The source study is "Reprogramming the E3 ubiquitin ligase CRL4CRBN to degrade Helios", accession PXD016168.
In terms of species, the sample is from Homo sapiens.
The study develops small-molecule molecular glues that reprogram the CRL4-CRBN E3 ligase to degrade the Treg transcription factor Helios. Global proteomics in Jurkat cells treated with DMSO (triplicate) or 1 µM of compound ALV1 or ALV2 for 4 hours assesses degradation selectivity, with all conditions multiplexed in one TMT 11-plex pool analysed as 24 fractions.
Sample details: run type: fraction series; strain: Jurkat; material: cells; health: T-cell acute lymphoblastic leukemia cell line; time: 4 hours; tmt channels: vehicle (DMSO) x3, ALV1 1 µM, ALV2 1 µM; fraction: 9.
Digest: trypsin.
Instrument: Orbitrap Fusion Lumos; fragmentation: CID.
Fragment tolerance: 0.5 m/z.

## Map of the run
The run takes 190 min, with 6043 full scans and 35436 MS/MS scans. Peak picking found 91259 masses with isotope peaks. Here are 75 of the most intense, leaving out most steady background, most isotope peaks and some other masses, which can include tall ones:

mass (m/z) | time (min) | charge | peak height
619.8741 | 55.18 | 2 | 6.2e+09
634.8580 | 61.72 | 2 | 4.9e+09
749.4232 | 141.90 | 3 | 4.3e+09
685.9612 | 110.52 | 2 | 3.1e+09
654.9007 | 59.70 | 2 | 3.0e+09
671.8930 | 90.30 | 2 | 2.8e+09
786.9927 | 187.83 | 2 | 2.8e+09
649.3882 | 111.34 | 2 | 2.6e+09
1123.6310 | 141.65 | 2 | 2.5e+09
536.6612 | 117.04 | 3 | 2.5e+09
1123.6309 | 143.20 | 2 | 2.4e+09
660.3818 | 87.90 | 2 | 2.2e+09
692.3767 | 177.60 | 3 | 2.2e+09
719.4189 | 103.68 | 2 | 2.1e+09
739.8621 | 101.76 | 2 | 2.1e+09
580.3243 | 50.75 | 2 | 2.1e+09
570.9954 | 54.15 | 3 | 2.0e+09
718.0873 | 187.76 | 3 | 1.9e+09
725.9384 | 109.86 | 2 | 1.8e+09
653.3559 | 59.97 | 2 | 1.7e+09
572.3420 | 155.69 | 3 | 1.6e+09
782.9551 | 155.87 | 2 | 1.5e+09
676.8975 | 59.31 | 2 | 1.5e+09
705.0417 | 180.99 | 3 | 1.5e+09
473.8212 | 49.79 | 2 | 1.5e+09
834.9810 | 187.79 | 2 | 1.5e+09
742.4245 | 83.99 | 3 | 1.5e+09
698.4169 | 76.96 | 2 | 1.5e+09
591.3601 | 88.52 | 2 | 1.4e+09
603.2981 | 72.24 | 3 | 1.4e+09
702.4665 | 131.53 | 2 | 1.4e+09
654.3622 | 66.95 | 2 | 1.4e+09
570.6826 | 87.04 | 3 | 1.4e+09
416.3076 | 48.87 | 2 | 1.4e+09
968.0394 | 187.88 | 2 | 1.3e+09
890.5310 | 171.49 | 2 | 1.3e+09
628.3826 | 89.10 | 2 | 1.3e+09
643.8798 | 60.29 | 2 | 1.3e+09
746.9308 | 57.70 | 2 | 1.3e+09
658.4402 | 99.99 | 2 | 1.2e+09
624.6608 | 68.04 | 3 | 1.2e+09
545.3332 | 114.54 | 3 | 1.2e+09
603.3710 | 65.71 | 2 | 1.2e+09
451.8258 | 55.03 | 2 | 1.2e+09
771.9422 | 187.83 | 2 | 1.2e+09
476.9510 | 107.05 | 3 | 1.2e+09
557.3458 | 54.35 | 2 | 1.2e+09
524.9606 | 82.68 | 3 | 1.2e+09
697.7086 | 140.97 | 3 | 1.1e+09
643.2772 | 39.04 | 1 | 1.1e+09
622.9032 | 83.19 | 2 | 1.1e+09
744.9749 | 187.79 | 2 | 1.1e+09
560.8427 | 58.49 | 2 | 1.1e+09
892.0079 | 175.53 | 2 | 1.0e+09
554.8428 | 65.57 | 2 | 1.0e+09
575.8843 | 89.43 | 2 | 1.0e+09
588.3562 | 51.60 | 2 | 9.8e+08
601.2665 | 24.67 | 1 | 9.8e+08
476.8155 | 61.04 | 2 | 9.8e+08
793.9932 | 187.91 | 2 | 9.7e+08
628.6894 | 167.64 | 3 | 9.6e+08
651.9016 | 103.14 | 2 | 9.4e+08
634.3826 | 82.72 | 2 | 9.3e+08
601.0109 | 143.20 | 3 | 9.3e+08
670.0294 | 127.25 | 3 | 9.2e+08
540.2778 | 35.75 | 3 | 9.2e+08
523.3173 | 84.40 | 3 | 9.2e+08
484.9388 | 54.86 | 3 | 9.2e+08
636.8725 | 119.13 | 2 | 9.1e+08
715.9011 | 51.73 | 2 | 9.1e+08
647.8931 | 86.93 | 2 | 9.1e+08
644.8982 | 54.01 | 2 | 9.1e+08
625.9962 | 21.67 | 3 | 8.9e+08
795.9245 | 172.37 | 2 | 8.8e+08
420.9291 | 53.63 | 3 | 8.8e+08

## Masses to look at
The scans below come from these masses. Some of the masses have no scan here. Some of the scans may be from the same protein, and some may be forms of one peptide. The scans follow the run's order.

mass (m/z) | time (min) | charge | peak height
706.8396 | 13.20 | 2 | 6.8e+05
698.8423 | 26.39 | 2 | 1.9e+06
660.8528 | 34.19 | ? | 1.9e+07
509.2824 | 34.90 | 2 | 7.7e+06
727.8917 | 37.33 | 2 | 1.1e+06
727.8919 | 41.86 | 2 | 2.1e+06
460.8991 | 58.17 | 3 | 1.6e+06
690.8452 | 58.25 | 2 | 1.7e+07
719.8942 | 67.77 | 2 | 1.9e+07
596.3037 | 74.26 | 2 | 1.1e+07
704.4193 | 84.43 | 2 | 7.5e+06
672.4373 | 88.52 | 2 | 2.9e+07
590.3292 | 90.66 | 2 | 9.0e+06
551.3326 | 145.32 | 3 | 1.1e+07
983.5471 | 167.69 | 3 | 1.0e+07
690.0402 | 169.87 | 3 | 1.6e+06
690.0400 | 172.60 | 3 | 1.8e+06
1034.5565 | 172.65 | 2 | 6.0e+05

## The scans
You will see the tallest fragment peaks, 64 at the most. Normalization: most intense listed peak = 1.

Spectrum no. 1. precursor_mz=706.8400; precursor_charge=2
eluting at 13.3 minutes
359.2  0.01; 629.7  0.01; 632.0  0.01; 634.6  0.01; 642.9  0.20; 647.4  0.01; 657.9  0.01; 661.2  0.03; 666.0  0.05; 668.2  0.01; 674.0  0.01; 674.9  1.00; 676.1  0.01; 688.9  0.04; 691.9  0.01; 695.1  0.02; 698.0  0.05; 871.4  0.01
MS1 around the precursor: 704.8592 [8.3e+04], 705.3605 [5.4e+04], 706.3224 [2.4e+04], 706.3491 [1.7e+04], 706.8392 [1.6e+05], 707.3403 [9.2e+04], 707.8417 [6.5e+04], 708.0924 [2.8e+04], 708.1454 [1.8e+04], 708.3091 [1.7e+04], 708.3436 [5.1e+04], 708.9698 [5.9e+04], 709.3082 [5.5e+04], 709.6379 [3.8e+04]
Peak assignments: p-H2O++ = 698.0
Peptide call: [TMT6plex]-ETLENM[Oxidation]M[Oxidation]QR
Posterior probability: 0.60
Other candidates: another sequence or form (0.40)
From: Citron Rho-interacting kinase (CIT, O14578), if the peptide is right

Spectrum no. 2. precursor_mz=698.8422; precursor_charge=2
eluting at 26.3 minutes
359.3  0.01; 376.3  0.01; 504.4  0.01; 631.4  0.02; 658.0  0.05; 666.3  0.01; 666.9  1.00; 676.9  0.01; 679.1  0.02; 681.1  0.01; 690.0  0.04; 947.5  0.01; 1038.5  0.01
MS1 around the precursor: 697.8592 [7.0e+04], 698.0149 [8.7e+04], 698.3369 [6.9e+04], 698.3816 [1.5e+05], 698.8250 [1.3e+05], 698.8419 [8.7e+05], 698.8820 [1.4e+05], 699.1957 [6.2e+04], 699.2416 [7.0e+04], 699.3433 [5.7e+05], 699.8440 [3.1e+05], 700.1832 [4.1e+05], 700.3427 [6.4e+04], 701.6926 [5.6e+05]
Peak assignments: b1 +[TMT6plex]-E = 359.3; b6 = 947.5; p-H2O++ = 690.0
Peptide call: [TMT6plex]-ETLENMM[Oxidation]QR
Posterior probability: 0.80
Other candidates: [TMT6plex]-ETLENM[Oxidation]MQR (0.05)
From: Citron Rho-interacting kinase (CIT, O14578)

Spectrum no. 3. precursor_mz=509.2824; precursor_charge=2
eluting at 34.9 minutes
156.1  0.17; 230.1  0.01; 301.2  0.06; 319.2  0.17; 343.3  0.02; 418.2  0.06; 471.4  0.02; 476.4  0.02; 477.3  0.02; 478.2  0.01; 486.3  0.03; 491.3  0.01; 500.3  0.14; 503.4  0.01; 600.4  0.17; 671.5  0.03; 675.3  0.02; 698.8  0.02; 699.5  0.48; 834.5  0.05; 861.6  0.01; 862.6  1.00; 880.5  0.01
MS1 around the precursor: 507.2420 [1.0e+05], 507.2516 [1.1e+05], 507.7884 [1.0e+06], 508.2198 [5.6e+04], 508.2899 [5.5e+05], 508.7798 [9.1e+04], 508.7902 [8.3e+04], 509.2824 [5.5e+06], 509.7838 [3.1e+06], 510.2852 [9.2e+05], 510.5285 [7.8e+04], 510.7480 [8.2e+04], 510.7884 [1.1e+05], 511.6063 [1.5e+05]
Peak assignments: y1 +H = 156.1; y2 +Y = 319.2; y3 +V = 418.2; y6 +GAE = 675.3; b1 +[TMT6plex]-I = 343.3; b3 +GA = 471.4; b4 +E = 600.4; b5 +V = 699.5; b6 +Y = 862.6; y2-H2O = 301.2; a5 = 671.5; a6 = 834.5; p-H2O++ = 500.3
Peptide call: [TMT6plex]-IGAEVYH
Posterior probability: 0.90
Other candidates: [TMT6plex]-LGAEVYH (0.10)
From: Alpha-enolase (ENO1, P06733) (or a close relative)

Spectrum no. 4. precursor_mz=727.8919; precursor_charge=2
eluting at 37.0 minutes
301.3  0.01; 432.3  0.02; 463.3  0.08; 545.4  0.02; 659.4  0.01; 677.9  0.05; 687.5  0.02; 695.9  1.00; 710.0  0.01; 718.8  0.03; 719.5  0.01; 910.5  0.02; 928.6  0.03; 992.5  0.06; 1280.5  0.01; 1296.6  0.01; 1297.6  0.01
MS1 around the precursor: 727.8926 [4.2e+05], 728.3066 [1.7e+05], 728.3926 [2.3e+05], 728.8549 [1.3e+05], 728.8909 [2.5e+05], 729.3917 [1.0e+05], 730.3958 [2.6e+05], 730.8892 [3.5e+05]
Peak assignments: y2 +SK[TMT6plex] = 463.3; b1 +[TMT6plex]-A = 301.3; b2 +M = 432.3; b3 +I = 545.4; b4 +N = 659.4; b7 +AM[Oxidation]D = 992.5; p-H2O++ = 718.8
Peptide call: [TMT6plex]-AMINAM[Oxidation]DSK[TMT6plex]
Posterior probability: 0.90
From: Citron Rho-interacting kinase (CIT, O14578)

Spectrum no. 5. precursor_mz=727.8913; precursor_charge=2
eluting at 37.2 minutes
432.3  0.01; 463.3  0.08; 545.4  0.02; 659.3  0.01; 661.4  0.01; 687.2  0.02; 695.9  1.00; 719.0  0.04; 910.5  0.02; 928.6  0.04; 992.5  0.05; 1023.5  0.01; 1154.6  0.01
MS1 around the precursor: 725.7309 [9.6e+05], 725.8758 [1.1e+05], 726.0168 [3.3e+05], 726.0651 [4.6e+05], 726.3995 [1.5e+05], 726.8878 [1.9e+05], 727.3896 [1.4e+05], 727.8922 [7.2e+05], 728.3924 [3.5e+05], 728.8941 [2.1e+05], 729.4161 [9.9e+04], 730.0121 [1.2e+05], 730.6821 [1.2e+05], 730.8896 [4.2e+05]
Same precursor as scan 4 and at about the same time. The peaks in common include scan 4's b2, b3, b7 and y2.
Peak assignments: y2 +SK[TMT6plex] = 463.3; y6 = 910.5; y8 +MI = 1154.6; b2 +[TMT6plex]-AM = 432.3; b3 +I = 545.4; b7 = 992.5; p-H2O++ = 719.0
Peptide call: [TMT6plex]-AMINAM[Oxidation]DSK[TMT6plex]
Posterior probability: 0.90
From: Citron Rho-interacting kinase (CIT, O14578)

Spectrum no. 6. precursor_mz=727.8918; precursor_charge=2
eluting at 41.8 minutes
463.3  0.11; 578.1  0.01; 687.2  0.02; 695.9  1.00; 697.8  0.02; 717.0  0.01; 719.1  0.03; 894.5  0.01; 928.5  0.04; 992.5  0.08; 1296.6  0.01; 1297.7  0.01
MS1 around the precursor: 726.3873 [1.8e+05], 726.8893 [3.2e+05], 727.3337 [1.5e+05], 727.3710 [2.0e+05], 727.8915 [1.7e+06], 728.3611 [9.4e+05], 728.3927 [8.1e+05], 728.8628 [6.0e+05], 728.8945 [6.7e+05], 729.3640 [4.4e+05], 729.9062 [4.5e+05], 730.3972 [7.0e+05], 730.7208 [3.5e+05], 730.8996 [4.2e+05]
Peak assignments: y2 +SK[TMT6plex] = 463.3; b7 = 992.5; p-H2O++ = 719.1
Peptide call: [TMT6plex]-AM[Oxidation]INAMDSK[TMT6plex]
Posterior probability: 0.80
Other candidates: [TMT6plex]-AMINAM[Oxidation]DSK[TMT6plex] (0.05)
From: Citron Rho-interacting kinase (CIT, O14578)

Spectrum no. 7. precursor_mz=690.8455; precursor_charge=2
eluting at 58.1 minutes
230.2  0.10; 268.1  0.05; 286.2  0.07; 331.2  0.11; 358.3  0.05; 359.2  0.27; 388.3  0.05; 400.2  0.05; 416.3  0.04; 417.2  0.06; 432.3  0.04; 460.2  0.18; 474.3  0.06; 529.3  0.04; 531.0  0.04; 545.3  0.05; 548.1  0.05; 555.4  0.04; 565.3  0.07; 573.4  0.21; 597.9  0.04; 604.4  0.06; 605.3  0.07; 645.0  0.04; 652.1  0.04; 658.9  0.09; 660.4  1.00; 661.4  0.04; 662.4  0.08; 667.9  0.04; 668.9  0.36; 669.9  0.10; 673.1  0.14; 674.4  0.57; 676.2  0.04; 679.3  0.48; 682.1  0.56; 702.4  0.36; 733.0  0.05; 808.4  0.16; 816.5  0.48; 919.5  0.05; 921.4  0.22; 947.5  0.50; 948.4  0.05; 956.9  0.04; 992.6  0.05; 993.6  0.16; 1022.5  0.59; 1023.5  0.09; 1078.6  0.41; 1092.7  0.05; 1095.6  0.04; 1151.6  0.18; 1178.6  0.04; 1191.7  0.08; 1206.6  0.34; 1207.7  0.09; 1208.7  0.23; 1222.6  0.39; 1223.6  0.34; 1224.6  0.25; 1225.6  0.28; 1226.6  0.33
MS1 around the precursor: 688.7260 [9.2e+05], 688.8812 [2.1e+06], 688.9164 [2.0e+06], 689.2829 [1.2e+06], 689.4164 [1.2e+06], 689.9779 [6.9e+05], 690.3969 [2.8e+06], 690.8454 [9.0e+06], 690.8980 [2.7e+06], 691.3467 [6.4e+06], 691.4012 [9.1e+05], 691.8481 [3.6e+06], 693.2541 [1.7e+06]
Peak assignments: y4 = 565.3; y5 +N = 679.3; y6 +E = 808.4; y7 +L = 921.4; y8 +T = 1022.5; b1 +[TMT6plex]-E = 359.2; b2 +T = 460.2; b3 +L = 573.4; b4 +E = 702.4; b5 +N = 816.5; b6 +M = 947.5; b7 +M = 1078.6; b8 +Q = 1206.6; y2-NH3 = 286.2; y3-H2O = 416.3; y3-NH3 = 417.2; y5-NH3 = 662.4; b3-H2O = 555.4; a1 = 331.2; a2 = 432.3; a3 = 545.3; a6 = 919.5; a8 = 1178.6; p-H2O++ = 682.1; b6 iso1 = 948.4; y8 iso1 = 1023.5; b8 iso1 = 1207.7
Peptide call: [TMT6plex]-ETLENMMQR
Posterior probability: 0.99
From: Citron Rho-interacting kinase (CIT, O14578)

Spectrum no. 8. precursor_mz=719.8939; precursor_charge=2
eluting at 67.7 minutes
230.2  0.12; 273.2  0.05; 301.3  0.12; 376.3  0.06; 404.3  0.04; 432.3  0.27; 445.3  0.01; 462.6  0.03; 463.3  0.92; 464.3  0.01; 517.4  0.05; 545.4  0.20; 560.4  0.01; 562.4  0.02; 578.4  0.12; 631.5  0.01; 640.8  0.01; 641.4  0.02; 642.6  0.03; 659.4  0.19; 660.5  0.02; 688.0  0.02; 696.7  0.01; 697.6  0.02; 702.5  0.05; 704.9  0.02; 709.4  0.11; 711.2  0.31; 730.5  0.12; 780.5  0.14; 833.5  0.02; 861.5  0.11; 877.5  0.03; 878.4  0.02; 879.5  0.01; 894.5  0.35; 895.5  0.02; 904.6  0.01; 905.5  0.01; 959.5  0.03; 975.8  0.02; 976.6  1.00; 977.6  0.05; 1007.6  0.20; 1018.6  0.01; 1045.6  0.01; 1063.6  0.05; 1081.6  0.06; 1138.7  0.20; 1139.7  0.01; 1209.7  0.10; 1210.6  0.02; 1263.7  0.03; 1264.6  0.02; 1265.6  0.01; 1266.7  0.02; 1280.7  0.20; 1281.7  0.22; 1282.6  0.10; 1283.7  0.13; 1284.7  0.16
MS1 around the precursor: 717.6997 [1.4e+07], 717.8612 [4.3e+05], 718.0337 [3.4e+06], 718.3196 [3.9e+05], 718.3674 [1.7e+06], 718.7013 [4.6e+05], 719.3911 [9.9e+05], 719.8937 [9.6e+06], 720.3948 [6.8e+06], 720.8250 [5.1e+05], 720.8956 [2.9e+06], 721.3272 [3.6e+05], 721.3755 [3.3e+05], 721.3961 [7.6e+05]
Against scan 5, this peptide measures about 15.99 Da lighter. Shared peaks include that scan's b2, b3 and y2. Shifted by that mass: that scan's b7 to 976.6, y6 to 894.5, y8 to 1138.7.
Peak assignments: y1 +K[TMT6plex] = 376.3; y2 +S = 463.3; y3 +D = 578.4; y4 +M = 709.4; y5 +A = 780.5; y6 +N = 894.5; y7 +I = 1007.6; y8 +M = 1138.7; b1 +[TMT6plex]-A = 301.3; b2 +M = 432.3; b3 +I = 545.4; b4 +N = 659.4; b5 +A = 730.5; b6 +M = 861.5; b7 +D = 976.6; b8 +S = 1063.6; y6-NH3 = 877.5; b4-H2O = 641.4; b4-NH3 = 642.6; b7-NH3 = 959.5; b8-H2O = 1045.6; a1 = 273.2; a2 = 404.3; a3 = 517.4; a5 = 702.5; p-H2O++ = 711.2; y2 iso1 = 464.3; b4 iso1 = 660.5; y6-NH3 iso1 = 878.4; y6 iso1 = 895.5; b7 iso1 = 977.6; y8 iso1 = 1139.7
Peptide call: [TMT6plex]-AMINAMDSK[TMT6plex]
Posterior probability: 0.99
From: Citron Rho-interacting kinase (CIT, O14578)

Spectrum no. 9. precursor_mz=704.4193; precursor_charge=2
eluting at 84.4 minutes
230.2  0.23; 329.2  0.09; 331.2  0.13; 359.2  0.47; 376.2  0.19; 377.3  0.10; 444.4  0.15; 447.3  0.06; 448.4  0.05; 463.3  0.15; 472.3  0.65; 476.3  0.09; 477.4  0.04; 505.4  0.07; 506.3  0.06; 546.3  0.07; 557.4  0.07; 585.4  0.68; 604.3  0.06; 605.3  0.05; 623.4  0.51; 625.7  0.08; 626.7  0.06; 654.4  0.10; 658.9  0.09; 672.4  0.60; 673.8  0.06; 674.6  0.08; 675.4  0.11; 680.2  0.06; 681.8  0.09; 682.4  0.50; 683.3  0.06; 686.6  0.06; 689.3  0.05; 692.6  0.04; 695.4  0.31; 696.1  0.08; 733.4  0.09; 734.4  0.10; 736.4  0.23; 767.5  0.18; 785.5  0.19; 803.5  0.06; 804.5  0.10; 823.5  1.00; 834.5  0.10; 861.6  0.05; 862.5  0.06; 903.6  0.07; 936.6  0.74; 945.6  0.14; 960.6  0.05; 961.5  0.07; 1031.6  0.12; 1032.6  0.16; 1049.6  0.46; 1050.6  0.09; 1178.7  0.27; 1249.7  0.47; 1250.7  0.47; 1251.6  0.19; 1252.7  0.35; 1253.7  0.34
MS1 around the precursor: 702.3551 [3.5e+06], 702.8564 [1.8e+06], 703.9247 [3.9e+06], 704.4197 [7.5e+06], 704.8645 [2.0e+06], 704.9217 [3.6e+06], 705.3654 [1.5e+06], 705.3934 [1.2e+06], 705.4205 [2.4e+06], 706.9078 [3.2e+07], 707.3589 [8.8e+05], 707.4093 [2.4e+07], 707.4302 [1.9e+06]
Peak assignments: y1 +K[TMT6plex] = 376.2; y2 +S = 463.3; y3 +C[Carbamidomethyl] = 623.4; y4 +I = 736.4; y5 +S = 823.5; y6 +I = 936.6; y7 +I = 1049.6; b1 +[TMT6plex]-E = 359.2; b2 +I = 472.3; b3 +I = 585.4; b4 +S = 672.4; b5 +I = 785.5; b6 +C[Carbamidomethyl] = 945.6; b7 +S = 1032.6; y7-H2O = 1031.6; b4-H2O = 654.4; b5-H2O = 767.5; a1 = 331.2; a2 = 444.4; a3 = 557.4; p-H2O++ = 695.4; y7 iso1 = 1050.6
Peptide call: [TMT6plex]-EIISIC[Carbamidomethyl]SK[TMT6plex]
Posterior probability: 0.99
From: Rotatin (RTTN, Q86VV8)

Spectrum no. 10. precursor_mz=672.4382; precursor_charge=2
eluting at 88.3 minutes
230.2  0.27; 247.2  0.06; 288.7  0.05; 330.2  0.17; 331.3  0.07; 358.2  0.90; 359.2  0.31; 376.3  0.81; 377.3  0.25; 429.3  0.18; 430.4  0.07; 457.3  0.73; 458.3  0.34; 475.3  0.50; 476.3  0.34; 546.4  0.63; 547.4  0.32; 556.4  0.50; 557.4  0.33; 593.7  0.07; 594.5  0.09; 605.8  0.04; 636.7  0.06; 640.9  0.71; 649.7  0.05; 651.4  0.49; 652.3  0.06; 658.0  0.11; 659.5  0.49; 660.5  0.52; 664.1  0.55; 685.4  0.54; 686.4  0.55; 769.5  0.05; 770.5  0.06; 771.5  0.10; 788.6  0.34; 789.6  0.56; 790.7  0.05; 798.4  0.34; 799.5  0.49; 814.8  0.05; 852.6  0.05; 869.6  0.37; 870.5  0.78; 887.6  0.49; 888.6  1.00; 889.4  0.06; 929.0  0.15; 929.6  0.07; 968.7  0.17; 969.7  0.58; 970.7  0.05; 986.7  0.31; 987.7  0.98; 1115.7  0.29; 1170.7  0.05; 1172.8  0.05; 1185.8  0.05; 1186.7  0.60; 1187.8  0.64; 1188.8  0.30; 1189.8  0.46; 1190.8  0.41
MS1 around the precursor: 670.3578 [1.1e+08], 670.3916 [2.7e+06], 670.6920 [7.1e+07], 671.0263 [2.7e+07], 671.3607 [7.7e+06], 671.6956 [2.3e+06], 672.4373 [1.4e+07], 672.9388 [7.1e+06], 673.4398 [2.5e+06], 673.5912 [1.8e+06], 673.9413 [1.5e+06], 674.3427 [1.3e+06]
Peak assignments: y1 +K[TMT6plex] = 376.3; y2 +V = 475.3; y3 +A = 546.4; y4 +L = 659.5; y5 +E = 788.6; y6 +V = 887.6; y7 +V = 986.7; b1 +[TMT6plex]-Q = 358.2; b2 +V = 457.3; b3 +V = 556.4; b4 +E = 685.4; b5 +L = 798.4; b6 +A = 869.6; b7 +V = 968.7; y5-NH3 = 771.5; b6-NH3 = 852.6; a1 = 330.2; a2 = 429.3; b1 iso1 = 359.2; y1 iso1 = 377.3
Peptide call: [TMT6plex]-QVVELAVK[TMT6plex]
Posterior probability: 0.99
From: Citron Rho-interacting kinase (CIT, O14578)

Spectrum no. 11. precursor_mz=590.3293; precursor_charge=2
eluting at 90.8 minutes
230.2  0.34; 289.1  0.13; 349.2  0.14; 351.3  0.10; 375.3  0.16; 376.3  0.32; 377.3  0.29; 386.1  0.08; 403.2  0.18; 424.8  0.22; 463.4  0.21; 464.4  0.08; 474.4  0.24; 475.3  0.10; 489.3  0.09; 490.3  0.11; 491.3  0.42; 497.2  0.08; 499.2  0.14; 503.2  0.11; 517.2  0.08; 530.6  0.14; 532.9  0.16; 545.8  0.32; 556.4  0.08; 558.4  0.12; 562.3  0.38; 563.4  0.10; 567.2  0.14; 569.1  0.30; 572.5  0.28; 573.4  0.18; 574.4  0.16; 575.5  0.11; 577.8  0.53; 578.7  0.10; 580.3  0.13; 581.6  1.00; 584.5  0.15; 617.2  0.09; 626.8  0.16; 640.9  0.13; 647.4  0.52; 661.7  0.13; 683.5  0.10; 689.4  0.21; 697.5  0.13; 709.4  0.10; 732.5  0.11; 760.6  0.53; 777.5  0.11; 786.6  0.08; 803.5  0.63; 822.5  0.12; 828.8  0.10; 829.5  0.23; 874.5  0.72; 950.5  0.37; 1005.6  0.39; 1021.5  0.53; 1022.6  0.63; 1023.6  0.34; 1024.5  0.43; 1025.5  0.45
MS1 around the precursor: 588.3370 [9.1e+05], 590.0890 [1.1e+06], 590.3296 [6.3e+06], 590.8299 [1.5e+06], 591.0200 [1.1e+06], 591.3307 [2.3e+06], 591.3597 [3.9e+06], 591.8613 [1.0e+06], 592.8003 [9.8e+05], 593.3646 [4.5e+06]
Peak assignments: y6 = 689.4; y7 +N = 803.5; b2 +[TMT6plex]-FN = 491.3; b4 +VG = 647.4; b5 +L = 760.6; b6 +N = 874.5; b7 +M = 1005.6; y2-NH3 = 289.1; y3-NH3 = 403.2; a1 = 349.2; a2 = 463.4; a3 = 562.3; a5 = 732.5; p-H2O++ = 581.6
Peptide call: [TMT6plex]-FNVGLNMR
Posterior probability: 0.99
From: Citron Rho-interacting kinase (CIT, O14578)

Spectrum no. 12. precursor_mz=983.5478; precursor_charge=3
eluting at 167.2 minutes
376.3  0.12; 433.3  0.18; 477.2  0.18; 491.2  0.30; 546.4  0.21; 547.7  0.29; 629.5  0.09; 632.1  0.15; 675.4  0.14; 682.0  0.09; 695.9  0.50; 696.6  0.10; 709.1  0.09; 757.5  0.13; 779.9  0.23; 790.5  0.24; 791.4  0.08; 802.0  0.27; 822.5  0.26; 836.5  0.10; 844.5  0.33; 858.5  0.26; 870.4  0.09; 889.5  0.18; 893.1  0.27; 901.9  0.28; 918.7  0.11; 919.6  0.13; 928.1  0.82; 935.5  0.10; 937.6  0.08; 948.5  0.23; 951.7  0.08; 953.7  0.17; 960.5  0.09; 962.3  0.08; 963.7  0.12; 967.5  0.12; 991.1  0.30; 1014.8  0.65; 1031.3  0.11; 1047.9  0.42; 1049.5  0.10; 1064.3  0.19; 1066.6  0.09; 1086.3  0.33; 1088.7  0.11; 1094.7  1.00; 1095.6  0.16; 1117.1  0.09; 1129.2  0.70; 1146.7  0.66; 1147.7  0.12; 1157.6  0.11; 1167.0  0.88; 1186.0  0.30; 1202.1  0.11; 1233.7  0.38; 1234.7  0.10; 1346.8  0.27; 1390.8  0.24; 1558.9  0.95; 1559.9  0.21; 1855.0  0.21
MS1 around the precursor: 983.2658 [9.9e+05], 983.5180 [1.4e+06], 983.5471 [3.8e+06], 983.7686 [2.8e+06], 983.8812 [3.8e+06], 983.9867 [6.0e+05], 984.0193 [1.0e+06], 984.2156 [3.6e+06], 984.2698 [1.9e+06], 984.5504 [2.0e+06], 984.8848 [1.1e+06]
Peak assignments: y1 +K[TMT6plex] = 376.3; y3 +AV = 546.4; y4 +E = 675.4; y5 +F = 822.5; y6 +I = 935.5; y7 +N = 1049.5; y8 +P = 1146.7; y9 +S = 1233.7; y10 +I = 1346.8; y12 +PD = 1558.9; y12++ = 779.9; y15 +PAQ = 1855.0; y15++ = 928.1; b4 = 629.5; b5 +Q = 757.5; b6 +S = 844.5; b7++ +H = 491.2; b8 +L = 1094.7; b10++ +PA = 632.1; b11 +Q = 1390.8; b11++ = 695.9; b13++ +PD = 802.0; b14++ +I = 858.5; b15++ +S = 901.9; b18++ +PNI = 1064.3; b20++ +FE = 1202.1; b15-H2O++ = 893.1; a8 = 1066.6; b8 iso1 = 1095.6; y8 iso1 = 1147.7; y9 iso1 = 1234.7; y12 iso1 = 1559.9
Peptide call: [TMT6plex]-QSLAQSHLPAQPDISPNIFEAVK[TMT6plex]
Posterior probability: 0.99
From: Citron Rho-interacting kinase (CIT, O14578)

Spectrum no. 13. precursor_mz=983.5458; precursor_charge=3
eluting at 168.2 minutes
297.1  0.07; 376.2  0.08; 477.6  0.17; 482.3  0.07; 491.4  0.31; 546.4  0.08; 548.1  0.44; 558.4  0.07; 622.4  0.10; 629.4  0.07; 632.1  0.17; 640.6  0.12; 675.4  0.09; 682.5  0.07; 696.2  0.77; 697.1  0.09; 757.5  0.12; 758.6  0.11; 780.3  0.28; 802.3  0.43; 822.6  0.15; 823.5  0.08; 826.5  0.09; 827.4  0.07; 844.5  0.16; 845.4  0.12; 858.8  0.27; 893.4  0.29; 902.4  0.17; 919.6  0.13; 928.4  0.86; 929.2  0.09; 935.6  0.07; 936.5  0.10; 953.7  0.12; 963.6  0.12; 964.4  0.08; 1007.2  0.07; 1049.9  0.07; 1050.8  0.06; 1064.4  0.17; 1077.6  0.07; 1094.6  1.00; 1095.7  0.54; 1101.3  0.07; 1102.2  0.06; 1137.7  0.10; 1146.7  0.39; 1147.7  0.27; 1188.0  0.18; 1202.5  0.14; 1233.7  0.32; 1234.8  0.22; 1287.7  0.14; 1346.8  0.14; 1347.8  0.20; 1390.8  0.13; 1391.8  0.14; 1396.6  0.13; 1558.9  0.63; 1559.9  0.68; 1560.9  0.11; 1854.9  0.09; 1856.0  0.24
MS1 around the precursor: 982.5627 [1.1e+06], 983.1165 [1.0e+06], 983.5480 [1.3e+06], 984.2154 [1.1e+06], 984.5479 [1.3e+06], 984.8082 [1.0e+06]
Same precursor as scan 12. The peaks in common include scan 12's y6, y8, y9, y10, y12, y12++, y15 and y15++.
Peak assignments: y1 +K[TMT6plex] = 376.2; y3 +AV = 546.4; y4 +E = 675.4; y5 +F = 822.6; y6 +I = 935.6; y8 +PN = 1146.7; y9 +S = 1233.7; y10 +I = 1346.8; y12 +PD = 1558.9; y12++ = 780.3; y15 +PAQ = 1854.9; y15++ = 928.4; b3 +[TMT6plex]-QSL = 558.4; b4 +A = 629.4; b5 +Q = 757.5; b6 +S = 844.5; b7++ +H = 491.4; b8 +L = 1094.6; b8++ = 548.1; b10++ +PA = 632.1; b11 +Q = 1390.8; b11++ = 696.2; b13++ +PD = 802.3; b15++ +IS = 902.4; b18++ +PNI = 1064.4; b19++ +F = 1137.7; b20++ +E = 1202.5; b6-H2O = 826.5; b7-H2O = 963.6; b8-NH3 = 1077.6; y5 iso1 = 823.5; b7-H2O iso1 = 964.4; b8 iso1 = 1095.7; y8 iso1 = 1147.7; y12 iso1 = 1559.9
Peptide call: [TMT6plex]-QSLAQSHLPAQPDISPNIFEAVK[TMT6plex]
Posterior probability: 0.99
From: Citron Rho-interacting kinase (CIT, O14578)

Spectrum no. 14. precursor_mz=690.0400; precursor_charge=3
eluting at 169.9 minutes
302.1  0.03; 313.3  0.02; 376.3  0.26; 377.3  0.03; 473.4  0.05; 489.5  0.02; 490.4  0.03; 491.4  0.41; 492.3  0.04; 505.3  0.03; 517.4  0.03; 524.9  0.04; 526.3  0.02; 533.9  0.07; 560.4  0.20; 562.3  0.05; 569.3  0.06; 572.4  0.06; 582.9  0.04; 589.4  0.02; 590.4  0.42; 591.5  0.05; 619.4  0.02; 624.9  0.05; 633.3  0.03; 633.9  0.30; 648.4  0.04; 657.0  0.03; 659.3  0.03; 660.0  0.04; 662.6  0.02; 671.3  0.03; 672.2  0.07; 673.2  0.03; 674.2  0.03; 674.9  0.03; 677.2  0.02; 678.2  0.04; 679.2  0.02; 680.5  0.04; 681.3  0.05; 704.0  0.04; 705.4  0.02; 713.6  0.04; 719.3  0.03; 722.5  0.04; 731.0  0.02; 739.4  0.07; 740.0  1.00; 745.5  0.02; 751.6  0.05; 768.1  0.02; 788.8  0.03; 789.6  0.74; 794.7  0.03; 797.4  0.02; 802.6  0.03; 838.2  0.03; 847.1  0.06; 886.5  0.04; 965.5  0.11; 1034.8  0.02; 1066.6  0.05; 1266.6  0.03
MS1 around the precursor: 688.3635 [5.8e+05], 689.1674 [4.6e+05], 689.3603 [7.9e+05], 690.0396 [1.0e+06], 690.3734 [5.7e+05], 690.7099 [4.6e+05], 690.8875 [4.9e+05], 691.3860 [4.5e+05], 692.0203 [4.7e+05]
Peak assignments: y1 +K[TMT6plex] = 376.3; y2 +D = 491.4; y3 +V = 590.4; y5 +LV = 802.6; b3 +[TMT6plex]-EEC[Carbamidomethyl] = 648.4; b6 +FGL = 965.5; b7 +T = 1066.6; b8++ +A = 569.3; b9 +E = 1266.6; b9++ = 633.9; b11++ +LV = 740.0; b12++ +V = 789.6; y2-H2O = 473.4; y3-H2O = 572.4; b8-H2O++ = 560.4; y1 iso1 = 377.3; y2 iso1 = 492.3; y3 iso1 = 591.5
Peptide call: [TMT6plex]-EEC[Carbamidomethyl]FGLTAELVVDK[TMT6plex]
Posterior probability: 0.99
From: Pre-mRNA-splicing factor 38A (PRPF38A, Q8NAV1)

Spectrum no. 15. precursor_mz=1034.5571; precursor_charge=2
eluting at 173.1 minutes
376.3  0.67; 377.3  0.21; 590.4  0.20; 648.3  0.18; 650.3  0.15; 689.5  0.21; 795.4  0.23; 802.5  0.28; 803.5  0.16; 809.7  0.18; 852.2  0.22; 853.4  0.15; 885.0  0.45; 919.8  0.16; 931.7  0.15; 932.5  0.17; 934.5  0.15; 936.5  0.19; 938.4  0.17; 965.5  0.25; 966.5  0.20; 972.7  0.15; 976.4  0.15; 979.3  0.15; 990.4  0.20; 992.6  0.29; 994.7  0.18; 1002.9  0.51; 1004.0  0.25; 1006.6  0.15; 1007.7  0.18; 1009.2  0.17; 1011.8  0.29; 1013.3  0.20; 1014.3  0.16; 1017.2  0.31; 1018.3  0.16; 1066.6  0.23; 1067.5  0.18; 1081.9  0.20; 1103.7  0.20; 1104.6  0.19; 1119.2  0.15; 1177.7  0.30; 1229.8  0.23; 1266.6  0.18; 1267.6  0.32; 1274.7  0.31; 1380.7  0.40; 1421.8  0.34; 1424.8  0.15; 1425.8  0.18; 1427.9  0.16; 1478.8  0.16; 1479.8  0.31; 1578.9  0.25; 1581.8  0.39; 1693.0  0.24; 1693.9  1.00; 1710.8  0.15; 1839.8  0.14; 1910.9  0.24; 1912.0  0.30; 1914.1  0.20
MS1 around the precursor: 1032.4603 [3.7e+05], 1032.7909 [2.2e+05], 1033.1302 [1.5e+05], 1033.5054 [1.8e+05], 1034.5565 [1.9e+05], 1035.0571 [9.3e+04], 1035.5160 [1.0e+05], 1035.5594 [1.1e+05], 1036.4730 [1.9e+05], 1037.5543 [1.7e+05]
The same neutral mass as scan 14, in a different charge state, but 3 min later. Shared peaks include that scan's b3, b6, b7, b9, y1, y3 and y5.
Peak assignments: y1 +K[TMT6plex] = 376.3; y3 +VD = 590.4; y4 +V = 689.5; y5 +L = 802.5; y6 +E = 931.7; y8 +TA = 1103.7; b3 +[TMT6plex]-EEC[Carbamidomethyl] = 648.3; b4 +F = 795.4; b6 +GL = 965.5; b7 +T = 1066.6; b9 +AE = 1266.6; b11 +LV = 1478.8; y1 iso1 = 377.3; y5 iso1 = 803.5; b6 iso1 = 966.5; b7 iso1 = 1067.5
Peptide call: [TMT6plex]-EEC[Carbamidomethyl]FGLTAELVVDK[TMT6plex]
Posterior probability: 0.99
From: Pre-mRNA-splicing factor 38A (PRPF38A, Q8NAV1)

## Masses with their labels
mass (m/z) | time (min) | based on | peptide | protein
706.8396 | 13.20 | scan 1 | [TMT6plex]-ETLENM[Oxidation]M[Oxidation]QR (uncertain) | CIT, if the peptide is right
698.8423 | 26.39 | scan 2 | [TMT6plex]-ETLENMM[Oxidation]QR (site uncertain) | CIT
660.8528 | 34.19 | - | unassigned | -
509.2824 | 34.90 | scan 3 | [TMT6plex]-IGAEVYH | ENO1 (or a close relative)
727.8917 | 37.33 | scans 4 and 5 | [TMT6plex]-AMINAM[Oxidation]DSK[TMT6plex] | CIT
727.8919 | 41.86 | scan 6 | [TMT6plex]-AM[Oxidation]INAMDSK[TMT6plex] (site uncertain) | CIT
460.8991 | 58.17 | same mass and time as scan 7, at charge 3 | [TMT6plex]-ETLENMMQR | CIT
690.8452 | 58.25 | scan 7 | [TMT6plex]-ETLENMMQR | CIT
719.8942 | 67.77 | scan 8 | [TMT6plex]-AMINAMDSK[TMT6plex] | CIT
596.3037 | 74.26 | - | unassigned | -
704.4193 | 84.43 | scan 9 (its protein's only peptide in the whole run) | [TMT6plex]-EIISIC[Carbamidomethyl]SK[TMT6plex] | RTTN (rests on one peptide)
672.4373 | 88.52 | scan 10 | [TMT6plex]-QVVELAVK[TMT6plex] | CIT
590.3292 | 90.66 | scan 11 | [TMT6plex]-FNVGLNMR | CIT
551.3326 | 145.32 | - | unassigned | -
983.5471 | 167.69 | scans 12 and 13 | [TMT6plex]-QSLAQSHLPAQPDISPNIFEAVK[TMT6plex] | CIT
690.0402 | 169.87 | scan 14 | [TMT6plex]-EEC[Carbamidomethyl]FGLTAELVVDK[TMT6plex] | PRPF38A
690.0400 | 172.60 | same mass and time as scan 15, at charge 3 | [TMT6plex]-EEC[Carbamidomethyl]FGLTAELVVDK[TMT6plex] | PRPF38A
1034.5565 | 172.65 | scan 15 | [TMT6plex]-EEC[Carbamidomethyl]FGLTAELVVDK[TMT6plex] | PRPF38A

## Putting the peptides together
- Scans 2, 4, 5, 6, 7, 8, 10, 11, 12 and 13: 5 peptides of Citron Rho-interacting kinase (CIT, O14578). These scans cover residues 740-748, 765-773, 1087-1094, 1365-1372 and 1664-1686 of its 2027 residues. Scan 1 may belong here too.